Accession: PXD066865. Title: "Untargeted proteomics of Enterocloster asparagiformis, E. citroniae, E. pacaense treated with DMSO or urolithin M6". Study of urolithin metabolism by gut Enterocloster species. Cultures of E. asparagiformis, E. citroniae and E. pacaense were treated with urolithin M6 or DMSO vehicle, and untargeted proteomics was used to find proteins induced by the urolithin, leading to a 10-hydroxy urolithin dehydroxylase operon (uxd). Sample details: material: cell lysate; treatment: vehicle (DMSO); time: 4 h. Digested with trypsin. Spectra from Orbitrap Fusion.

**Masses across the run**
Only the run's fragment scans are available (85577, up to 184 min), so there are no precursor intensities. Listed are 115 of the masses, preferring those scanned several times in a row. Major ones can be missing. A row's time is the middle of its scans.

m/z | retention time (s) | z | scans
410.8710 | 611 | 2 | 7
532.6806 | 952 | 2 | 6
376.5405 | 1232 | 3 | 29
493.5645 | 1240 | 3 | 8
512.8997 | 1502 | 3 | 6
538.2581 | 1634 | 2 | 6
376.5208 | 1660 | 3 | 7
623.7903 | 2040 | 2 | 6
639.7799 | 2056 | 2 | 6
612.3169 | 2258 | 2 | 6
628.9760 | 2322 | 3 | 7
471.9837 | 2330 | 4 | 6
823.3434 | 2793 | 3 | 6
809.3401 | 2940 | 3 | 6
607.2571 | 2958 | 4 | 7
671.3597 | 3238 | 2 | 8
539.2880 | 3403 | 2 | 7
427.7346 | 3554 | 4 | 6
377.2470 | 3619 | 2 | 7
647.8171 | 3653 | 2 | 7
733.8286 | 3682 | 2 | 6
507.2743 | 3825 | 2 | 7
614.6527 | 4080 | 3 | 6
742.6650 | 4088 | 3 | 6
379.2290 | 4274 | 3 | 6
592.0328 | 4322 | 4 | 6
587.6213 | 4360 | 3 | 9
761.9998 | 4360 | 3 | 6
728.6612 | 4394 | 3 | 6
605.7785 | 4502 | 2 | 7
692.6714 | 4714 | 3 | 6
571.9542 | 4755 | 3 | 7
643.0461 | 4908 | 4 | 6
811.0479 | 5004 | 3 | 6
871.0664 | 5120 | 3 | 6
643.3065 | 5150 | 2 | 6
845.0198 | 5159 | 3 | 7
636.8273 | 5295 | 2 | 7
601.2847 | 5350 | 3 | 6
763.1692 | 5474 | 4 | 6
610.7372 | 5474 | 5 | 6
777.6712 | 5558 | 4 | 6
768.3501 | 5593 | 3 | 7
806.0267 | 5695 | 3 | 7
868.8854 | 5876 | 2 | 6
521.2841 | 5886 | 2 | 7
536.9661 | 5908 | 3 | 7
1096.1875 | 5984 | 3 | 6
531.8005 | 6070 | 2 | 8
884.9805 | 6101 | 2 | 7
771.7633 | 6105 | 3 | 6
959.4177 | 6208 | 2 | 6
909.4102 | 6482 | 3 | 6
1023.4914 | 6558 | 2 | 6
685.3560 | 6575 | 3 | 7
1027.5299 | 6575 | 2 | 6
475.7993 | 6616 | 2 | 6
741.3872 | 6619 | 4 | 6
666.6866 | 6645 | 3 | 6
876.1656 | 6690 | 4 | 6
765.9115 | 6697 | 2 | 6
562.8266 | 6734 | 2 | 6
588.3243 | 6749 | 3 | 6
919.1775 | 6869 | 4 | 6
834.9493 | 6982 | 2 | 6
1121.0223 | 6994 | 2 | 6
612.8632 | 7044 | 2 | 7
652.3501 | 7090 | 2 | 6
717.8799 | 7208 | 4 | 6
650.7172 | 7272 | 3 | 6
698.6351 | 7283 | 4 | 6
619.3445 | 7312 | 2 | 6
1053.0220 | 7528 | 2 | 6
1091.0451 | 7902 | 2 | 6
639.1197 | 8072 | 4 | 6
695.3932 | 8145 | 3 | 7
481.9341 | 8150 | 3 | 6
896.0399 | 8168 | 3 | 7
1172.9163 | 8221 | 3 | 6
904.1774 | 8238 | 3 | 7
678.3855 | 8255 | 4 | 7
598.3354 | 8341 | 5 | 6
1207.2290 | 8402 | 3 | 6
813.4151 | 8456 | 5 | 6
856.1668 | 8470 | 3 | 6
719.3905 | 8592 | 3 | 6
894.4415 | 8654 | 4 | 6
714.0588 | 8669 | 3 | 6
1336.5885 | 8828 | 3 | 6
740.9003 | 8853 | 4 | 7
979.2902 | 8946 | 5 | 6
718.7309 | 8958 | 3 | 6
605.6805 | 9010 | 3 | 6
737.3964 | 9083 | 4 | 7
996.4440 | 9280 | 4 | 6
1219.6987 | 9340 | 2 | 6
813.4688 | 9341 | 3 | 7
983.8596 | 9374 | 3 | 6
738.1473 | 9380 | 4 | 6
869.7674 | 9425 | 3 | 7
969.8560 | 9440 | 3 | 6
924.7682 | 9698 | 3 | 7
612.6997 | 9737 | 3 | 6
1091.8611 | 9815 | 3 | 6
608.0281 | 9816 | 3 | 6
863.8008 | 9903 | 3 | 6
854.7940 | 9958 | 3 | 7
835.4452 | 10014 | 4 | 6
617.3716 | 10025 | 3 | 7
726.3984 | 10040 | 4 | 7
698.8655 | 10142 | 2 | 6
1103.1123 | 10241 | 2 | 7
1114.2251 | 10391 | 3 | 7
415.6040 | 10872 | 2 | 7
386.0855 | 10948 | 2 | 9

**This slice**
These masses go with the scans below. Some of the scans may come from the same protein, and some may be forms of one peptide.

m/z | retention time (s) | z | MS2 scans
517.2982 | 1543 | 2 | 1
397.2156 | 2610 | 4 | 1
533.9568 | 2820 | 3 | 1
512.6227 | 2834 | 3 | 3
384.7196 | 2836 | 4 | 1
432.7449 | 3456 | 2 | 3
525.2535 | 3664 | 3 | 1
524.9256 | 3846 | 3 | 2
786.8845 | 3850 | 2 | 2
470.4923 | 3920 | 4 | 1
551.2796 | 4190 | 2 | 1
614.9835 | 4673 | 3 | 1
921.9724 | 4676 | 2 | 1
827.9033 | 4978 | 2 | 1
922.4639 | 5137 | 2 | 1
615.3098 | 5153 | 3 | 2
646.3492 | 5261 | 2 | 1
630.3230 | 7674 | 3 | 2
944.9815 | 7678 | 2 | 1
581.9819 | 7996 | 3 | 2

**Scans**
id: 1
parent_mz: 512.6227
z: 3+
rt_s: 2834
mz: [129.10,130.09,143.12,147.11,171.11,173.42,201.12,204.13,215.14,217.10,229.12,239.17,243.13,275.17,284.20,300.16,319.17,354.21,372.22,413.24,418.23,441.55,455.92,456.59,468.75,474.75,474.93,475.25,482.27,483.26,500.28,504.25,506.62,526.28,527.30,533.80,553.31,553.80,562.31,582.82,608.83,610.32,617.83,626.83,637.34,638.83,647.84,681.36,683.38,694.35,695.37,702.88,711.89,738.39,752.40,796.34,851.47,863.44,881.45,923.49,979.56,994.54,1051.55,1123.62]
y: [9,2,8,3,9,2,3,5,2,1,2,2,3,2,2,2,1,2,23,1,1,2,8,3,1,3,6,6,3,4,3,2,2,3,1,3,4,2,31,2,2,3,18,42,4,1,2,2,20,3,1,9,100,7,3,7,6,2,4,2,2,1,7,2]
Identified fragments: {"147.11": "y1 +K", "204.13": "y2 +G", "275.17": "y3 +A", "372.22": "y4 +P", "500.28": "y5 +Q", "637.34": "y6 +H", "319.17": "y6²⁺", "738.39": "y7 +T", "851.47": "y8 +L", "979.56": "y9 +K", "533.80": "y10²⁺ +S", "1123.62": "y11 +G", "562.31": "y11²⁺", "626.83": "y12²⁺ +E", "418.23": "y12³⁺", "683.38": "y13²⁺ +I", "455.92": "y13³⁺", "711.89": "y14²⁺ +G", "474.93": "y14³⁺", "171.11": "b2 +IG", "284.20": "b3 +I", "413.24": "b4 +E", "582.82": "b11²⁺", "129.10": "y1-H2O", "130.09": "y1-NH3", "354.21": "y4-H2O", "483.26": "y5-NH3", "553.31": "y11-H2O²⁺", "553.80": "y11-NH3²⁺", "617.83": "y12-H2O²⁺", "702.88": "y14-H2O²⁺", "143.12": "a2", "506.62": "prec-H2O³⁺", "215.14": "int LT", "243.13": "int IE", "300.16": "int GIE"}
Likeliest peptide: IGIEGSKLTHQPAGK
ID confidence: confident

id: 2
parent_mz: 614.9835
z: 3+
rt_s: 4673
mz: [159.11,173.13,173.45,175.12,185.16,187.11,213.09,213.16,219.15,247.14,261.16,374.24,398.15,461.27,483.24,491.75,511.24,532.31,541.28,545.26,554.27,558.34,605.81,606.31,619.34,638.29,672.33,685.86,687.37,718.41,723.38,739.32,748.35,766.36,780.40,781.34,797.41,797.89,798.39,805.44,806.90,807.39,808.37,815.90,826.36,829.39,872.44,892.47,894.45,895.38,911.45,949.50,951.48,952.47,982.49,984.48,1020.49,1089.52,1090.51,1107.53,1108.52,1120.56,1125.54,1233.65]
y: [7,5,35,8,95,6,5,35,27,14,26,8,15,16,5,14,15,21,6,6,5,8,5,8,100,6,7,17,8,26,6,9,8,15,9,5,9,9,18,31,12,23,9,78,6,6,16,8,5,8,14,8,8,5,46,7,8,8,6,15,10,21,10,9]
Identified fragments: {"261.16": "y3 +GGK", "374.24": "y4 +I", "461.27": "y5 +S", "532.31": "y6 +A", "619.34": "y7 +S", "718.41": "y8 +V", "805.44": "y9 +S", "892.47": "y10 +S", "949.50": "y11 +G", "1120.56": "y13 +GN", "1233.65": "y14 +L", "685.86": "y15²⁺ +H", "766.36": "y16²⁺ +C[+58.0055]", "815.90": "y17²⁺ +V", "872.44": "y18²⁺ +I", "213.16": "b2 +VI", "723.38": "b6", "780.40": "b7 +G", "894.45": "b8 +N", "1125.54": "b11 +GSS", "187.11": "y2-NH3", "806.90": "y17-H2O²⁺", "1020.49": "b10-H2O", "1107.53": "b11-H2O", "185.16": "a2", "398.15": "int VC[+58.0055]H", "511.24": "int IVC[+58.0055]H"}
Likeliest peptide: VIVC[+58.0055]HLGNGSSVSASIGGK
ID confidence: probable

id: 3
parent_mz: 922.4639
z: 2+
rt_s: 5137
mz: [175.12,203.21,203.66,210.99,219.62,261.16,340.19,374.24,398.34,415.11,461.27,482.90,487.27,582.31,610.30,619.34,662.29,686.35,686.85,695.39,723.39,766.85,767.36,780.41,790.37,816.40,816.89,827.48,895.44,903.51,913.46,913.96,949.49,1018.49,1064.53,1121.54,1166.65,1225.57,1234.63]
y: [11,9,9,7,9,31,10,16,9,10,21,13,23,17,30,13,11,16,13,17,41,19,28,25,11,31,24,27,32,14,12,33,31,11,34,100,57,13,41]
Against scan 2, the neutral mass is about 0.98 Da heavier. Shared peaks include scan 2's b6, b7, y3, y4, y5, y7 and y11. Shifted by that mass, divided by the ion's charge: that scan's b8 to 895.44, y13 to 1121.54, y14 to 1234.63, y15²⁺ to 686.35, y16²⁺ to 766.85.
Identified fragments: {"261.16": "y3 +GGK", "374.24": "y4 +I", "461.27": "y5 +S", "619.34": "y7 +SA", "949.49": "y11", "1064.53": "y12 +N[+0.9840]", "1121.54": "y13 +G", "1234.63": "y14 +L", "686.35": "y15²⁺ +H", "766.85": "y16²⁺ +C[+58.0055]", "816.40": "y17²⁺ +V", "610.30": "b5", "723.39": "b6 +L", "780.41": "b7 +G", "895.44": "b8 +N[+0.9840]", "1225.57": "b12", "582.31": "a5", "695.39": "a6", "913.46": "prec-H2O²⁺", "913.96": "prec-NH3²⁺", "767.36": "y16²⁺ M+1"}
Likeliest peptide: VIVC[+58.0055]HLGN[+0.9840]GSSVSASIGGK
ID confidence: probable

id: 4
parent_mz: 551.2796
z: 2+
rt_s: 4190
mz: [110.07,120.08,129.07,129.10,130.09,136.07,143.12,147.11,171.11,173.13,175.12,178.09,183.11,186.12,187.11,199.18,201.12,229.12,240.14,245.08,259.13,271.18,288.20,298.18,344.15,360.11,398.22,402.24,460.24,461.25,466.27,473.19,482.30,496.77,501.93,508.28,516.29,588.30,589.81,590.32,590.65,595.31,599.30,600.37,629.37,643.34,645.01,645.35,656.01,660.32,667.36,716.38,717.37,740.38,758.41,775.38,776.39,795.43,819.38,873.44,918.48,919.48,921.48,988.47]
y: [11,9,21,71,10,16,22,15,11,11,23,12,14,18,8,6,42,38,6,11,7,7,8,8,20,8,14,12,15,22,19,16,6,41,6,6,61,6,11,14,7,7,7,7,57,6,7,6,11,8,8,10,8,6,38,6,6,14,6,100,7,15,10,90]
Identified fragments: {"175.12": "y1 +R", "288.20": "y2 +I", "402.24": "y3 +N", "516.29": "y4 +N", "629.37": "y5 +L", "758.41": "y6 +E", "873.44": "y7 +D", "988.47": "y8 +D", "229.12": "b2 +ID", "344.15": "b3 +D", "473.19": "b4 +E", "271.18": "y2-NH3", "201.12": "a2", "245.08": "int DE", "360.11": "int DDE"}
Likeliest peptide: IDDELNNIR
ID confidence: confident

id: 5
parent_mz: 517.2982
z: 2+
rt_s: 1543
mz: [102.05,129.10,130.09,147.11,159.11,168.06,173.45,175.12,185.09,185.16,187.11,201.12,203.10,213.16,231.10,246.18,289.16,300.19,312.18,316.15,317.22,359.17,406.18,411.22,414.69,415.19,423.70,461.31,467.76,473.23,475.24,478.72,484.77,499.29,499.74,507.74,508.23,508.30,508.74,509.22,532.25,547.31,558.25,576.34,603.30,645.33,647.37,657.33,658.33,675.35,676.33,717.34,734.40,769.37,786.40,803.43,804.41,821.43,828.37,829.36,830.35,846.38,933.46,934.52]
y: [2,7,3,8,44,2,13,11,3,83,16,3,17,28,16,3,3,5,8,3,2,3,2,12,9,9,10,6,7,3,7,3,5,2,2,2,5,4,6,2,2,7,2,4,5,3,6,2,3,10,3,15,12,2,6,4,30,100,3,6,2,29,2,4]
Identified fragments: {"147.11": "y1 +K", "246.18": "y2 +V", "461.31": "y4 +SK", "576.34": "y5 +D", "647.37": "y6 +A", "734.40": "y7 +S", "821.43": "y8 +S", "411.22": "y8²⁺", "934.52": "y9 +I", "467.76": "y9²⁺", "213.16": "b2 +VI", "300.19": "b3 +S", "129.10": "y1-H2O", "130.09": "y1-NH3", "803.43": "y8-H2O", "804.41": "y8-NH3", "185.16": "a2", "508.30": "prec-H2O²⁺", "201.12": "int IS"}
Likeliest peptide: VISSADSKVK
ID confidence: confident

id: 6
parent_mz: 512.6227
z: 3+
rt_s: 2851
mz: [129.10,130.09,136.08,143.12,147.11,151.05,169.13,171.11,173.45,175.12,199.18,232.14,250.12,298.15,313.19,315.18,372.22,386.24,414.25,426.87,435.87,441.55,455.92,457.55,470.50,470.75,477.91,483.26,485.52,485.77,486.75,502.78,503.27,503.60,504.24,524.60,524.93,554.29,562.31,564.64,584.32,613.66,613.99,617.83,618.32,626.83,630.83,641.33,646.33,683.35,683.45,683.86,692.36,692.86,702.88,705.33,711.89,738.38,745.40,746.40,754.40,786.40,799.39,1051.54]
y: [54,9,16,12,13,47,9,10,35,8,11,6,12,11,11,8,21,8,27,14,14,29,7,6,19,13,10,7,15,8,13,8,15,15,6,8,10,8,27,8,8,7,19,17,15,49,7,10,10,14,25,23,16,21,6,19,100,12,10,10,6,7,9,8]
Same precursor as scan 1 and at about the same time. Recurring here: that scan's b2, y1, y4, y7, y11²⁺, y12²⁺, y13³⁺ and y14²⁺.
Identified fragments: {"147.11": "y1 +K", "372.22": "y4 +PAG", "738.38": "y7 +THQ", "562.31": "y11²⁺", "626.83": "y12²⁺ +E", "455.92": "y13³⁺ +I", "711.89": "y14²⁺ +G", "171.11": "b2 +IG", "129.10": "y1-H2O", "130.09": "y1-NH3", "483.26": "y5-NH3", "617.83": "y12-H2O²⁺", "618.32": "y12-NH3²⁺", "702.88": "y14-H2O²⁺", "143.12": "a2", "386.24": "int GSKL"}
Likeliest peptide: IGIEGSKLTHQPAGK
ID confidence: confident

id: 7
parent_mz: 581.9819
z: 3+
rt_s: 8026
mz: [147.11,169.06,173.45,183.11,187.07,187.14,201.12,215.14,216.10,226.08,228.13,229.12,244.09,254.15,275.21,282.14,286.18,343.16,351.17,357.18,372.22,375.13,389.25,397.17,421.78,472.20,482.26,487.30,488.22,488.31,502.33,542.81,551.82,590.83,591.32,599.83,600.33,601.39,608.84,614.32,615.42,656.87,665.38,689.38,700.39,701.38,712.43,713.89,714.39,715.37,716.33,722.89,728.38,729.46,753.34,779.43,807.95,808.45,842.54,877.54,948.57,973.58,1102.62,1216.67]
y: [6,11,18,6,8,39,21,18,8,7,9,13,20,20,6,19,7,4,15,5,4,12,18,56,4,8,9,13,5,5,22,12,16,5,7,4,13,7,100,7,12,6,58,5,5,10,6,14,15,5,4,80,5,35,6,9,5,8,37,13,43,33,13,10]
Identified fragments: {"147.11": "y1 +K", "275.21": "y2 +K", "389.25": "y3 +N", "502.33": "y4 +L", "615.42": "y5 +I", "729.46": "y6 +N", "842.54": "y7 +L", "421.78": "y7²⁺", "973.58": "y8 +M", "487.30": "y8²⁺", "1102.62": "y9 +E", "551.82": "y9²⁺", "1216.67": "y10 +N", "608.84": "y10²⁺", "665.38": "y11²⁺ +I", "722.89": "y12²⁺ +D", "779.43": "y13²⁺ +L", "807.95": "y14²⁺ +G", "187.07": "b2 +EG", "372.22": "y3-NH3", "712.43": "y6-NH3", "542.81": "y9-H2O²⁺", "599.83": "y10-H2O²⁺", "600.33": "y10-NH3²⁺", "656.87": "y11-NH3²⁺", "713.89": "y12-H2O²⁺", "714.39": "y12-NH3²⁺", "169.06": "b2-H2O", "282.14": "b3-H2O", "397.17": "b4-H2O", "753.34": "b7-H2O", "201.12": "int LD-CO", "216.10": "int NE-CO", "226.08": "int NE-H2O", "228.13": "int IN", "229.12": "int LD", "244.09": "int NE", "343.16": "int DIN", "357.18": "int INE", "375.13": "int NEM", "472.20": "int DINE", "488.22": "int INEM", "808.45": "y14²⁺ M+1"}
Likeliest peptide: EGLDINEMLNILNKK
ID confidence: confident

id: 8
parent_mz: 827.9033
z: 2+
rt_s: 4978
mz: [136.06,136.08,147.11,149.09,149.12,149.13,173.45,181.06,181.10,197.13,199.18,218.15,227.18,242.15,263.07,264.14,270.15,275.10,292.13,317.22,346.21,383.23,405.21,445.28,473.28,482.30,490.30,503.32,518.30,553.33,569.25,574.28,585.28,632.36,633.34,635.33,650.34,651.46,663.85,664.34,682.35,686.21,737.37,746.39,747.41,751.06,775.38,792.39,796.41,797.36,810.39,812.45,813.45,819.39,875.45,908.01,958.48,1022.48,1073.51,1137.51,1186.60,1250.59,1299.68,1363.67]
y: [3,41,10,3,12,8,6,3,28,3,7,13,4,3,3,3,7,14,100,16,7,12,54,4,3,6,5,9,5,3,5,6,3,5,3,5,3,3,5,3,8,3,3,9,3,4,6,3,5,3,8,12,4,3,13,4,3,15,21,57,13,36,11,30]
Identified fragments: {"147.11": "y1 +K", "218.15": "y2 +A", "317.22": "y3 +V", "503.32": "y5 +SV", "632.36": "y6 +E", "875.45": "y8 +EN", "1022.48": "y9 +M(ox)", "1137.51": "y10 +D", "569.25": "y10²⁺", "1250.59": "y11 +I", "1363.67": "y12 +L", "682.35": "y12²⁺", "292.13": "b2 +YQ", "405.21": "b3 +L", "518.30": "b4 +I", "958.48": "y9-CH4SO", "1073.51": "y10-CH4SO", "1186.60": "y11-CH4SO", "1299.68": "y12-CH4SO", "650.34": "y12-CH4SO²⁺", "737.37": "y13-H2O²⁺", "275.10": "b2-NH3", "264.14": "a2", "490.30": "a4", "819.39": "prec-NH3²⁺", "199.18": "int LI-CO", "227.18": "int LI", "242.15": "int QL", "263.07": "int DM(ox)", "136.08": "immonium Y"}
Likeliest peptide: YQLIDM(ox)ENESVVAK
ID confidence: confident

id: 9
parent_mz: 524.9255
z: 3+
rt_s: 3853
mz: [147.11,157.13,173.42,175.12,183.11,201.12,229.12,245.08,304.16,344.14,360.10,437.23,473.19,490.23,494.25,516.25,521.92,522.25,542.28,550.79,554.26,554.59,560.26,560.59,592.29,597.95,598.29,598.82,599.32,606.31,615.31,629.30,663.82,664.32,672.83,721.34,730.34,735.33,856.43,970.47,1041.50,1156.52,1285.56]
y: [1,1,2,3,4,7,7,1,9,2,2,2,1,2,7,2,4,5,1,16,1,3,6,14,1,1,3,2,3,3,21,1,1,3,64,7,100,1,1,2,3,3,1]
Relative to scan 4, this peptide measures about 471.21 Da heavier. Shared peaks include scan 4's b2, b3, b4 and y1.
Identified fragments: {"175.12": "y1 +R", "304.16": "y2 +E", "490.23": "y4 +GE", "437.23": "y7²⁺ +NIR", "494.25": "y8²⁺ +N", "550.79": "y9²⁺ +L", "615.31": "y10²⁺ +E", "672.83": "y11²⁺ +D", "730.34": "y12²⁺ +D", "229.12": "b2 +ID", "344.14": "b3 +D", "473.19": "b4 +E", "629.30": "y5-NH3", "856.43": "y7-NH3", "970.47": "y8-NH3", "606.31": "y10-H2O²⁺", "663.82": "y11-H2O²⁺", "664.32": "y11-NH3²⁺", "721.34": "y12-H2O²⁺", "201.12": "a2", "245.08": "int DE", "360.10": "int DDE"}
Likeliest peptide: IDDELNNIRGEER
ID confidence: confident

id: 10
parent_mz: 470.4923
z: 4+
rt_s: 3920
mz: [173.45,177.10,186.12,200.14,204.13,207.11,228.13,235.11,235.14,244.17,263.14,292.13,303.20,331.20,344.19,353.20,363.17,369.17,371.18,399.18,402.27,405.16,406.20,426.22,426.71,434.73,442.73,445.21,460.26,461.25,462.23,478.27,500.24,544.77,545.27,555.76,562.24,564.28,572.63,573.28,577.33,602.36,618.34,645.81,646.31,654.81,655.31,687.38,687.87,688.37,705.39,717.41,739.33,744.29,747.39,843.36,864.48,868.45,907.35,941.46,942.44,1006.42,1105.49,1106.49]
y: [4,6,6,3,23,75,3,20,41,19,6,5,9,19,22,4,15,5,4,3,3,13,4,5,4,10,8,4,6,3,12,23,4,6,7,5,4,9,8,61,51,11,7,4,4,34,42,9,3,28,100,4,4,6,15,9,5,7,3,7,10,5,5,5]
Identified fragments: {"618.34": "y6", "717.41": "y7 +V", "864.48": "y8 +F", "687.87": "y13²⁺", "572.63": "y16³⁺ +GFH", "562.24": "b5"}
Likeliest peptide: YGFHGTSHKFVSAEAIK
ID confidence: probable
Probable co-eluting peptide: AYQVFSPK (2+), giving b2 235.11, y2 244.17, y3 331.20, b3 363.17, b4 462.23, y4 478.27, y5 577.33, y6 705.39, y7 868.45

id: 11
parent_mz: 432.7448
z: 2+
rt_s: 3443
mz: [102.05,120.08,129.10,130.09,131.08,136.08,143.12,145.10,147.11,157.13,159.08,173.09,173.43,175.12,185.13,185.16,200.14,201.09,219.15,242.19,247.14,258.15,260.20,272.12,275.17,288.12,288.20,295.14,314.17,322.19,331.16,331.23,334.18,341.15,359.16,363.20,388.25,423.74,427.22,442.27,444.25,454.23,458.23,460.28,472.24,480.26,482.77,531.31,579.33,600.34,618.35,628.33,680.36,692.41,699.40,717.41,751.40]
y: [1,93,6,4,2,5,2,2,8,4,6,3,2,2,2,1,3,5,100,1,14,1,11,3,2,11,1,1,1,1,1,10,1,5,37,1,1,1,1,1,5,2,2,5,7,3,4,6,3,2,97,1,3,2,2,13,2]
Identified fragments: {"147.11": "y1 +K", "260.20": "y2 +I", "331.23": "y3 +A", "460.28": "y4 +E", "531.31": "y5 +A", "618.35": "y6 +S", "717.41": "y7 +V", "247.14": "b2 +FV", "334.18": "b3 +S", "129.10": "y1-H2O", "130.09": "y1-NH3", "242.19": "y2-H2O", "442.27": "y4-H2O", "600.34": "y6-H2O", "699.40": "y7-H2O", "219.15": "a2", "423.74": "prec-H2O²⁺", "131.08": "int SA-CO", "157.13": "int AI-CO", "159.08": "int SA", "173.09": "int AE-CO", "185.13": "int AI", "201.09": "int AE", "258.15": "int VSA", "272.12": "int AEA", "288.12": "int SAE", "314.17": "int EAI", "359.16": "int SAEA", "102.05": "immonium E", "120.08": "immonium F"}
Likeliest peptide: FVSAEAIK
ID confidence: confident

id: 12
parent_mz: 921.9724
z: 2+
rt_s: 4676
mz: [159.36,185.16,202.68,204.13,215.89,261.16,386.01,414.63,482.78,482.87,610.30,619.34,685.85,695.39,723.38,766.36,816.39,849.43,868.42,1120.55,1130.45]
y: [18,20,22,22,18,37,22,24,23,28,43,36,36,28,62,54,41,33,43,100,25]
The same neutral mass as scan 2, at another charge and at about the same time. Shared peaks include scan 2's b6, y3, y7, y13, y15²⁺ and y16²⁺.
Identified fragments: {"204.13": "y2 +GK", "261.16": "y3 +G", "619.34": "y7", "1120.55": "y13", "685.85": "y15²⁺ +HL", "766.36": "y16²⁺ +C[+58.0055]", "610.30": "b5", "723.38": "b6 +L", "185.16": "a2", "695.39": "a6"}
Likeliest peptide: VIVC[+58.0055]HLGNGSSVSASIGGK
ID confidence: probable

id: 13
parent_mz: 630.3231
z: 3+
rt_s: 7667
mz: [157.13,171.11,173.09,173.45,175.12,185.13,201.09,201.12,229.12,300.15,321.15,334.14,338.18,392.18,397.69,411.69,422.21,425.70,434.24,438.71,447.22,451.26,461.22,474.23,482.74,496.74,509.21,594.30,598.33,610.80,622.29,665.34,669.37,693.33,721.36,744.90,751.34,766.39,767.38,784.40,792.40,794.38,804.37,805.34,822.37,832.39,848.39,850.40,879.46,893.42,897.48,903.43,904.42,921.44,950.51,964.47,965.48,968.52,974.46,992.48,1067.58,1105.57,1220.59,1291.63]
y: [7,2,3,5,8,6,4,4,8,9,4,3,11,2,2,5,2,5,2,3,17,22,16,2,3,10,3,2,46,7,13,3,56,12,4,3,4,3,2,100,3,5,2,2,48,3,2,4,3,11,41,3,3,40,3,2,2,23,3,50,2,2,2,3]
Identified fragments: {"175.12": "y1 +R", "338.18": "y2 +Y", "451.26": "y3 +I", "598.33": "y4 +F", "669.37": "y5 +A", "784.40": "y6 +D", "897.48": "y7 +L", "968.52": "y8 +A", "1067.58": "y9 +V", "201.09": "b2 +AE", "509.21": "b5 +GNH", "622.29": "b6 +L", "693.33": "b7 +A", "822.37": "b8 +E", "411.69": "b8²⁺", "921.44": "b9 +V", "461.22": "b9²⁺", "992.48": "b10 +A", "496.74": "b10²⁺", "1105.57": "b11 +L", "1220.59": "b12 +D", "610.80": "b12²⁺", "1291.63": "b13 +A", "321.15": "y2-NH3", "434.24": "y3-NH3", "766.39": "y6-H2O", "767.38": "y6-NH3", "950.51": "y8-H2O", "805.34": "b8-NH3", "903.43": "b9-H2O", "904.42": "b9-NH3", "974.46": "b10-H2O", "173.09": "a2", "594.30": "a6", "665.34": "a7", "794.38": "a8", "157.13": "int LA-CO", "171.11": "int VA", "185.13": "int LA", "201.12": "int EV-CO", "229.12": "int EV", "300.15": "int AEV", "334.14": "int DAF", "422.21": "int GNHL", "447.22": "int LDAF"}
Likeliest peptide: AEGNHLAEVALDAFIYR
ID confidence: confident

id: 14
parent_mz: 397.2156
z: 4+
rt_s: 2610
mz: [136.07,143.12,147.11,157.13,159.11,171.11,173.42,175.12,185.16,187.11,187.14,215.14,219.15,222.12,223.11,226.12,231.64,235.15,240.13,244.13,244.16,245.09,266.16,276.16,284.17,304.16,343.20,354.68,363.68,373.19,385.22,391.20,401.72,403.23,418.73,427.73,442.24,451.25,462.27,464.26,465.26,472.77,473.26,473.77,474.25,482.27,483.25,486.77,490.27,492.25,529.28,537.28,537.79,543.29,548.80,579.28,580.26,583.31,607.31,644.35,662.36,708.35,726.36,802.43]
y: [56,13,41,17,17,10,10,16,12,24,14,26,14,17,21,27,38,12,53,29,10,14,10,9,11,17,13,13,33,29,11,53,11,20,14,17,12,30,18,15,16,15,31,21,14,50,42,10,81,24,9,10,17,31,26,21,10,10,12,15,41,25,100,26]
Identified fragments: {"147.11": "y1 +K", "284.17": "y2 +H", "385.22": "y3 +T", "482.27": "y4 +P", "726.36": "y6 +PM(ox)", "363.68": "y6²⁺", "427.73": "y7²⁺ +K", "492.25": "y8²⁺ +E", "548.80": "y9²⁺ +I", "244.13": "b2 +DK", "391.20": "b3 +F", "490.27": "b4 +V", "266.16": "y2-H2O", "464.26": "y4-H2O", "662.36": "y6-CH4SO", "708.35": "y6-H2O", "354.68": "y6-H2O²⁺", "418.73": "y7-H2O²⁺", "483.25": "y8-H2O²⁺", "226.12": "b2-H2O", "373.19": "b3-H2O", "462.27": "a4", "245.09": "int PM(ox)"}
Likeliest peptide: DKFVIEKPM(ox)PTHK
ID confidence: confident

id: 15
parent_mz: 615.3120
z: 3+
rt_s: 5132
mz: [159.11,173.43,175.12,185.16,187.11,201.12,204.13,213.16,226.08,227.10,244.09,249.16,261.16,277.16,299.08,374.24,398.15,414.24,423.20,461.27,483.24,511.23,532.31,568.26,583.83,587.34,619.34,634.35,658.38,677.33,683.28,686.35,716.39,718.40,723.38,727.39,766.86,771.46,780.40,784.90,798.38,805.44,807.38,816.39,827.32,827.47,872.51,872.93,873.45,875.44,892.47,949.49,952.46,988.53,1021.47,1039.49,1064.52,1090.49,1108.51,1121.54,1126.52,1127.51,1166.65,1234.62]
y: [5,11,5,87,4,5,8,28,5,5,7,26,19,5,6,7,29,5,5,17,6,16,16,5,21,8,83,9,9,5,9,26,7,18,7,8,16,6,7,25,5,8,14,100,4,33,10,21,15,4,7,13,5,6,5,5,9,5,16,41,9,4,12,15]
The same neutral mass as scan 3, in a different charge state and at about the same time. Recurring here: that scan's y7, y11, y12, y13, y14, y15²⁺, y16²⁺ and y17²⁺.
Identified fragments: {"204.13": "y2 +GK", "261.16": "y3 +G", "374.24": "y4 +I", "461.27": "y5 +S", "532.31": "y6 +A", "619.34": "y7 +S", "718.40": "y8 +V", "805.44": "y9 +S", "892.47": "y10 +S", "949.49": "y11 +G", "1064.52": "y12 +N[+0.9840]", "1121.54": "y13 +G", "1234.62": "y14 +L", "686.35": "y15²⁺ +H", "766.86": "y16²⁺ +C[+58.0055]", "816.39": "y17²⁺ +V", "872.93": "y18²⁺ +I", "213.16": "b2 +VI", "723.38": "b6", "780.40": "b7 +G", "952.46": "b9 +N[+0.9840]G", "1039.49": "b10 +S", "1126.52": "b11 +S", "187.11": "y2-NH3", "875.44": "y10-NH3", "677.33": "y15-H2O²⁺", "807.38": "y17-H2O²⁺", "1021.47": "b10-H2O", "511.23": "b10-H2O²⁺", "1108.51": "b11-H2O", "185.16": "a2", "201.12": "int SI", "299.08": "int C[+58.0055]H", "398.15": "int VC[+58.0055]H", "423.20": "int HLGN[+0.9840]"}
Likeliest peptide: VIVC[+58.0055]HLGN[+0.9840]GSSVSASIGGK
ID confidence: probable

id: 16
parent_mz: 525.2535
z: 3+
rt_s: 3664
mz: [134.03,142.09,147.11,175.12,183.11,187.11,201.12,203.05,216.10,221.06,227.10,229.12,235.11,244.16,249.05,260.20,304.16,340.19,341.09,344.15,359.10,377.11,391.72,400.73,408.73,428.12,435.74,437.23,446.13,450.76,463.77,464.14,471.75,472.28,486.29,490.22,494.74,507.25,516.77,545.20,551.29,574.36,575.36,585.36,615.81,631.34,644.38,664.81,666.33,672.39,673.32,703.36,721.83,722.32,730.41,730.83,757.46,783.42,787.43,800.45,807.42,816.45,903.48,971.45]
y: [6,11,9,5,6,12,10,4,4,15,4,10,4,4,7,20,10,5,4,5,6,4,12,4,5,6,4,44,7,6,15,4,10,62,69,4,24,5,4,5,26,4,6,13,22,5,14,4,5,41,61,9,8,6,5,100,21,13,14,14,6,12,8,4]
Compared with scan 9, this peptide measures about 0.98 Da heavier. Recurring here: that scan's b2, b3, y1, y2, y4 and y7²⁺. Moved by the same mass, divided by the ion's charge: scan 9's y8²⁺ to 494.74, y9²⁺ to 551.29, y10²⁺ to 615.81, y11²⁺ to 673.32, y12²⁺ to 730.83.
Identified fragments: {"175.12": "y1 +R", "304.16": "y2 +E", "490.22": "y4 +GE", "437.23": "y7²⁺ +NIR", "494.74": "y8²⁺ +N(deam)", "551.29": "y9²⁺ +L", "615.81": "y10²⁺ +E", "673.32": "y11²⁺ +D", "730.83": "y12²⁺ +D", "229.12": "b2 +ID", "344.15": "b3 +D", "971.45": "y8-NH3", "664.81": "y11-NH3²⁺", "721.83": "y12-H2O²⁺", "722.32": "y12-NH3²⁺", "201.12": "a2"}
Likeliest peptide: IDDELN(deam)NIRGEER
ID confidence: probable

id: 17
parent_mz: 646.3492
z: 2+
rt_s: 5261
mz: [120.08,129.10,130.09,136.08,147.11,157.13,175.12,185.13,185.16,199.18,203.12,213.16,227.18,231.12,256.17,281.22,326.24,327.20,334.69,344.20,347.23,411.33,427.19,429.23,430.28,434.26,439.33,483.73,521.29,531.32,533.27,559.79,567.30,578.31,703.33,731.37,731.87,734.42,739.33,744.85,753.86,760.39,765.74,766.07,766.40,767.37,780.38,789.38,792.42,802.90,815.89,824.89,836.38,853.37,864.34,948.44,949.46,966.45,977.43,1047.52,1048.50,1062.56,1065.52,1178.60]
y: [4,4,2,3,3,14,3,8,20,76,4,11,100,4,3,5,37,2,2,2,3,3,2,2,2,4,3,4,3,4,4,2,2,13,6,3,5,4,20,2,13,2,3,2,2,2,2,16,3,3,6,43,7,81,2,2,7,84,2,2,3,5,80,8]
Identified fragments: {"147.11": "y1 +K", "347.23": "y3 +SL", "434.26": "y4 +S", "521.29": "y5 +S", "578.31": "y6 +G", "739.33": "y7 +C[+58.0055]", "853.37": "y8 +N", "427.19": "y8²⁺", "966.45": "y9 +I", "483.73": "y9²⁺", "1065.52": "y10 +V", "533.27": "y10²⁺", "1178.60": "y11 +L", "227.18": "b2 +IL", "326.24": "b3 +V", "439.33": "b4 +I", "129.10": "y1-H2O", "130.09": "y1-NH3", "948.44": "y9-H2O", "1047.52": "y10-H2O", "1048.50": "y10-NH3", "199.18": "a2", "411.33": "a4", "185.16": "int LV-CO", "213.16": "int LV", "327.20": "int VIN"}
Likeliest peptide: ILVINC[+58.0055]GSSSLK
ID confidence: probable

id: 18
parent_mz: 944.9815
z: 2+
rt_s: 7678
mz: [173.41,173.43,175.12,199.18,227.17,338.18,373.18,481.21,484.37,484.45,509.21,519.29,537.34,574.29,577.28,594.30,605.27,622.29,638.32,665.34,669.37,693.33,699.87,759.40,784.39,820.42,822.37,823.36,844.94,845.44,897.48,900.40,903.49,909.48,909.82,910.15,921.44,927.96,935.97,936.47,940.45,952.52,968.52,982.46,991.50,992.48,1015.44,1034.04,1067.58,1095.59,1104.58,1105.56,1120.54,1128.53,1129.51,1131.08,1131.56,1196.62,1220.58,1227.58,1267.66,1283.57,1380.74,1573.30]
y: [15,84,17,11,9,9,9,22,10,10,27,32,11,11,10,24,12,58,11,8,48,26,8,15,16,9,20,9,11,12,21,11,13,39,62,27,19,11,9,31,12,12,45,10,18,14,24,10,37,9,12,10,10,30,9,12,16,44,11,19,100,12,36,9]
Same neutral mass as scan 13, in a different charge state and at about the same time. The peaks in common include that scan's b12, y1, y2, y5, y6, y7, y8 and y9.
Identified fragments: {"175.12": "y1 +R", "338.18": "y2 +Y", "669.37": "y5 +AFI", "784.39": "y6 +D", "897.48": "y7 +L", "968.52": "y8 +A", "1067.58": "y9 +V", "1196.62": "y10 +E", "1267.66": "y11 +A", "1380.74": "y12 +L", "759.40": "y13²⁺ +H", "844.94": "y15²⁺ +GN", "909.48": "y16²⁺ +E", "509.21": "b5", "622.29": "b6 +L", "693.33": "b7 +A", "822.37": "b8 +E", "921.44": "b9 +V", "992.48": "b10 +A", "1105.56": "b11 +L", "1220.58": "b12 +D", "605.27": "b6-NH3", "481.21": "a5", "594.30": "a6", "665.34": "a7", "935.97": "prec-H2O²⁺", "936.47": "prec-NH3²⁺", "845.44": "y15²⁺ M+1"}
Likeliest peptide: AEGNHLAEVALDAFIYR
ID confidence: confident

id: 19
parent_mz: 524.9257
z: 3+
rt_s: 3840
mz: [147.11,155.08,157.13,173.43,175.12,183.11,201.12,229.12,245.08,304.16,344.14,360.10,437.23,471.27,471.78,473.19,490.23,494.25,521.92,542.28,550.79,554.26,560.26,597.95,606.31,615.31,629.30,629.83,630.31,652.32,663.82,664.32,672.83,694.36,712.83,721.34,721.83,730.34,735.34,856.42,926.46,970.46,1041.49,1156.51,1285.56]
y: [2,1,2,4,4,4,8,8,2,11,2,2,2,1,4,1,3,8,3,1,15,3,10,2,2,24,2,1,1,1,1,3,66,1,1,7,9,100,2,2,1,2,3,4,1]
Same precursor as scan 9 and at about the same time. Shared peaks include scan 9's y2, y4, y7²⁺, y8²⁺, y9²⁺, y10²⁺, y11²⁺ and y12²⁺.
Identified fragments: {"175.12": "y1 +R", "304.16": "y2 +E", "490.23": "y4 +GE", "437.23": "y7²⁺ +NIR", "494.25": "y8²⁺ +N", "550.79": "y9²⁺ +L", "615.31": "y10²⁺ +E", "672.83": "y11²⁺ +D", "730.34": "y12²⁺ +D", "229.12": "b2 +ID", "344.14": "b3 +D", "473.19": "b4 +E", "542.28": "b9²⁺", "629.30": "y5-NH3", "856.42": "y7-NH3", "970.46": "y8-NH3", "606.31": "y10-H2O²⁺", "663.82": "y11-H2O²⁺", "664.32": "y11-NH3²⁺", "721.34": "y12-H2O²⁺", "721.83": "y12-NH3²⁺", "201.12": "a2", "245.08": "int DE", "360.10": "int DDE"}
Likeliest peptide: IDDELNNIRGEER
ID confidence: confident

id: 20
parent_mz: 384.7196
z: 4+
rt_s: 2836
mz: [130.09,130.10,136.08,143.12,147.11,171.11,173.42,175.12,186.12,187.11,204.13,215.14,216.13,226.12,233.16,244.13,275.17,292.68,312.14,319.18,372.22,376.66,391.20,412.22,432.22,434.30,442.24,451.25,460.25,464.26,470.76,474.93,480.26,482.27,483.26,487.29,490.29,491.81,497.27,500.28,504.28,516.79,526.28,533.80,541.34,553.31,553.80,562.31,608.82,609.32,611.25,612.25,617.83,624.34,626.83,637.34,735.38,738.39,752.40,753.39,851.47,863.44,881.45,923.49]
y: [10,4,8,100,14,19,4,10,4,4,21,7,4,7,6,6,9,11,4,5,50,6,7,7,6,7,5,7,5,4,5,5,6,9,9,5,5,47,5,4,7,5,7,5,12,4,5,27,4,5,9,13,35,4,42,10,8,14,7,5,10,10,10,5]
Same neutral mass as scan 1, at another charge and at about the same time. Recurring here: scan 1's y6, y6²⁺, y7, y8, y10²⁺, y11²⁺, y12²⁺ and y14³⁺.
Identified fragments: {"147.11": "y1 +K", "204.13": "y2 +G", "275.17": "y3 +A", "372.22": "y4 +P", "500.28": "y5 +Q", "637.34": "y6 +H", "319.18": "y6²⁺", "738.39": "y7 +T", "851.47": "y8 +L", "490.29": "y9²⁺ +K", "533.80": "y10²⁺ +S", "562.31": "y11²⁺ +G", "626.83": "y12²⁺ +E", "474.93": "y14³⁺ +GI", "171.11": "b2 +IG", "130.09": "y1-NH3", "186.12": "y2-H2O", "187.11": "y2-NH3", "483.26": "y5-NH3", "553.31": "y11-H2O²⁺", "553.80": "y11-NH3²⁺", "617.83": "y12-H2O²⁺", "143.12": "a2", "215.14": "int LT", "216.13": "int SK", "226.12": "int QP", "480.26": "int LTHQ"}
Likeliest peptide: IGIEGSKLTHQPAGK
ID confidence: confident

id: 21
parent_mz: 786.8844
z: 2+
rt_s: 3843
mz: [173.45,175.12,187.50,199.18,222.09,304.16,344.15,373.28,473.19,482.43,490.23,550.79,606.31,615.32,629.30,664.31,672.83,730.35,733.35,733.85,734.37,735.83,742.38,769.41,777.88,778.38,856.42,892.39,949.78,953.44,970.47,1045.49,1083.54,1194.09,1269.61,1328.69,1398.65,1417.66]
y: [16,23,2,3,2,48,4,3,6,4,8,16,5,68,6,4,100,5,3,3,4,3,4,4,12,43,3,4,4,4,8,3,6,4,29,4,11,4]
Same neutral mass as scan 9, in a different charge state and at about the same time. The peaks in common include scan 9's b4, y1, y2, y4, y9²⁺, y10²⁺, y11²⁺ and y12²⁺.
Identified fragments: {"175.12": "y1 +R", "304.16": "y2 +E", "490.23": "y4 +GE", "550.79": "y9²⁺", "615.32": "y10²⁺ +E", "672.83": "y11²⁺ +D", "730.35": "y12²⁺ +D", "344.15": "b3 +IDD", "473.19": "b4 +E", "1083.54": "b9", "1269.61": "b11 +GE", "1398.65": "b12 +E", "629.30": "y5-NH3", "742.38": "y6-NH3", "856.42": "y7-NH3", "970.47": "y8-NH3", "606.31": "y10-H2O²⁺", "777.88": "prec-H2O²⁺", "778.38": "prec-NH3²⁺"}
Likeliest peptide: IDDELNNIRGEER
ID confidence: confident

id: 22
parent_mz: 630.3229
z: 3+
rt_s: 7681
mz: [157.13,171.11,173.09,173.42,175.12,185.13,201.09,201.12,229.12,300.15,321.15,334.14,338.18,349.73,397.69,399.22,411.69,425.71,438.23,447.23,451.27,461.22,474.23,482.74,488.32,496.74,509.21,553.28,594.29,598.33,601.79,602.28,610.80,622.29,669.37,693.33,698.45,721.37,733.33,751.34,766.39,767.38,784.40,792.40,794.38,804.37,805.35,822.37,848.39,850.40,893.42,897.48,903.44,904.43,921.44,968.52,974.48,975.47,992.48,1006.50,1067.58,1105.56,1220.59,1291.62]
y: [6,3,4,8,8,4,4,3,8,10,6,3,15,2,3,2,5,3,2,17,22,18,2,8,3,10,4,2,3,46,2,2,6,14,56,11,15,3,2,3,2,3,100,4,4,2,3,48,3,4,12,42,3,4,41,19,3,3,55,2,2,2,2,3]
The same precursor as scan 13 and at about the same time. Recurring here: that scan's y2, y3, y4, y5, y6, y7, y8 and y9.
Identified fragments: {"175.12": "y1 +R", "338.18": "y2 +Y", "451.27": "y3 +I", "598.33": "y4 +F", "669.37": "y5 +A", "784.40": "y6 +D", "897.48": "y7 +L", "968.52": "y8 +A", "1067.58": "y9 +V", "201.09": "b2 +AE", "509.21": "b5 +GNH", "622.29": "b6 +L", "693.33": "b7 +A", "822.37": "b8 +E", "411.69": "b8²⁺", "921.44": "b9 +V", "461.22": "b9²⁺", "992.48": "b10 +A", "496.74": "b10²⁺", "1105.56": "b11 +L", "553.28": "b11²⁺", "1220.59": "b12 +D", "610.80": "b12²⁺", "1291.62": "b13 +A", "321.15": "y2-NH3", "766.39": "y6-H2O", "767.38": "y6-NH3", "805.35": "b8-NH3", "903.44": "b9-H2O", "601.79": "b12-H2O²⁺", "602.28": "b12-NH3²⁺", "173.09": "a2", "594.29": "a6", "794.38": "a8", "157.13": "int LA-CO", "171.11": "int VA", "185.13": "int LA", "201.12": "int EV-CO", "229.12": "int EV", "300.15": "int AEV", "334.14": "int DAF", "399.22": "int VALD", "447.23": "int LDAF"}
Likeliest peptide: AEGNHLAEVALDAFIYR
ID confidence: confident

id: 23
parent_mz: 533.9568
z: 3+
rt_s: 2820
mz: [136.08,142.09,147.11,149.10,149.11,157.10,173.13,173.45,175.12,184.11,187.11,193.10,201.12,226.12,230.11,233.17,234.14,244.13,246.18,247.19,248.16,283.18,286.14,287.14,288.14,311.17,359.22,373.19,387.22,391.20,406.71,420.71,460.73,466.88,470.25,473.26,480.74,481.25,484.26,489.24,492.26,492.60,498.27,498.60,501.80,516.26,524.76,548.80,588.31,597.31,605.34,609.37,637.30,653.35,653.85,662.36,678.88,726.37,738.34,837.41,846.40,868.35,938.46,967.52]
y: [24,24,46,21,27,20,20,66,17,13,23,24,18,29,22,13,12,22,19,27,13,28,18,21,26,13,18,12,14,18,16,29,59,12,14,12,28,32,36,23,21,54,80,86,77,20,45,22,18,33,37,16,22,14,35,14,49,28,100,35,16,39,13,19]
Identified fragments: {"147.11": "y1 +K", "726.37": "y6", "492.26": "y8²⁺ +EK", "548.80": "y9²⁺ +I", "605.34": "y10²⁺ +I", "678.88": "y11²⁺ +F", "244.13": "b2 +DK", "391.20": "b3 +F", "184.11": "y3-H2O²⁺", "662.36": "y6-CH4SO", "226.12": "b2-H2O", "373.19": "b3-H2O"}
Likeliest peptide: DKFIIEKPM(ox)PTHK
ID confidence: likely
Alternatives: DKFIIEKPMPTH(ox)K, unlikely
Too few site-determining ions to place the modification firmly.

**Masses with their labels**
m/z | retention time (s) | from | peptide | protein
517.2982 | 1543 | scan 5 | VISSADSKVK | a variant or close relative of ackA
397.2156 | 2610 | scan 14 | DKFVIEKPM(ox)PTHK | a variant or close relative of ackA
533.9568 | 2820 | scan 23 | DKFIIEKPM(ox)PTHK (uncertain) | ackA, if the peptide is right
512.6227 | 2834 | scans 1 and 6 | IGIEGSKLTHQPAGK | ackA
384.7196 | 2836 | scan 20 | IGIEGSKLTHQPAGK | ackA
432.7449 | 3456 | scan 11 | FVSAEAIK | a variant or close relative of ackA
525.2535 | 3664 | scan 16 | IDDELN(deam)NIRGEER | a variant or close relative of ackA
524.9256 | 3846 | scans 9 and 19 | IDDELNNIRGEER | a variant or close relative of ackA
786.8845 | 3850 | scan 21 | IDDELNNIRGEER | a variant or close relative of ackA
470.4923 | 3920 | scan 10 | YGFHGTSHKFVSAEAIK | a variant or close relative of ackA
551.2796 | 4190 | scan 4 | IDDELNNIR | a variant or close relative of ackA
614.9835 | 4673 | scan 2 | VIVC[+58.0055]HLGNGSSVSASIGGK | a variant or close relative of ackA
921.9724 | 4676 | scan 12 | VIVC[+58.0055]HLGNGSSVSASIGGK | a variant or close relative of ackA
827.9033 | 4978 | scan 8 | YQLIDM(ox)ENESVVAK | ackA
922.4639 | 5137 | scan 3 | VIVC[+58.0055]HLGN[+0.9840]GSSVSASIGGK | a variant or close relative of ackA
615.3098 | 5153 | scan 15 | VIVC[+58.0055]HLGN[+0.9840]GSSVSASIGGK | a variant or close relative of ackA
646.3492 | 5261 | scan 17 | ILVINC[+58.0055]GSSSLK | ackA
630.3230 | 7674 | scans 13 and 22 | AEGNHLAEVALDAFIYR | a variant or close relative of ackA
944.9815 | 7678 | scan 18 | AEGNHLAEVALDAFIYR | a variant or close relative of ackA
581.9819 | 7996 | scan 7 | EGLDINEMLNILNKK | a variant or close relative of ackA

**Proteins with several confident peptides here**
- Scans 1, 2, 3, 4, 5, 6, 7, 8, 9, 10, 11, 12, 13, 14, 15, 16, 17, 18, 19, 20, 21 and 22: 12 peptides of Acetate kinase (ackA, A0ABV1D7H4, Enterocloster hominis) or of its close relatives. Scan 23 may belong here too.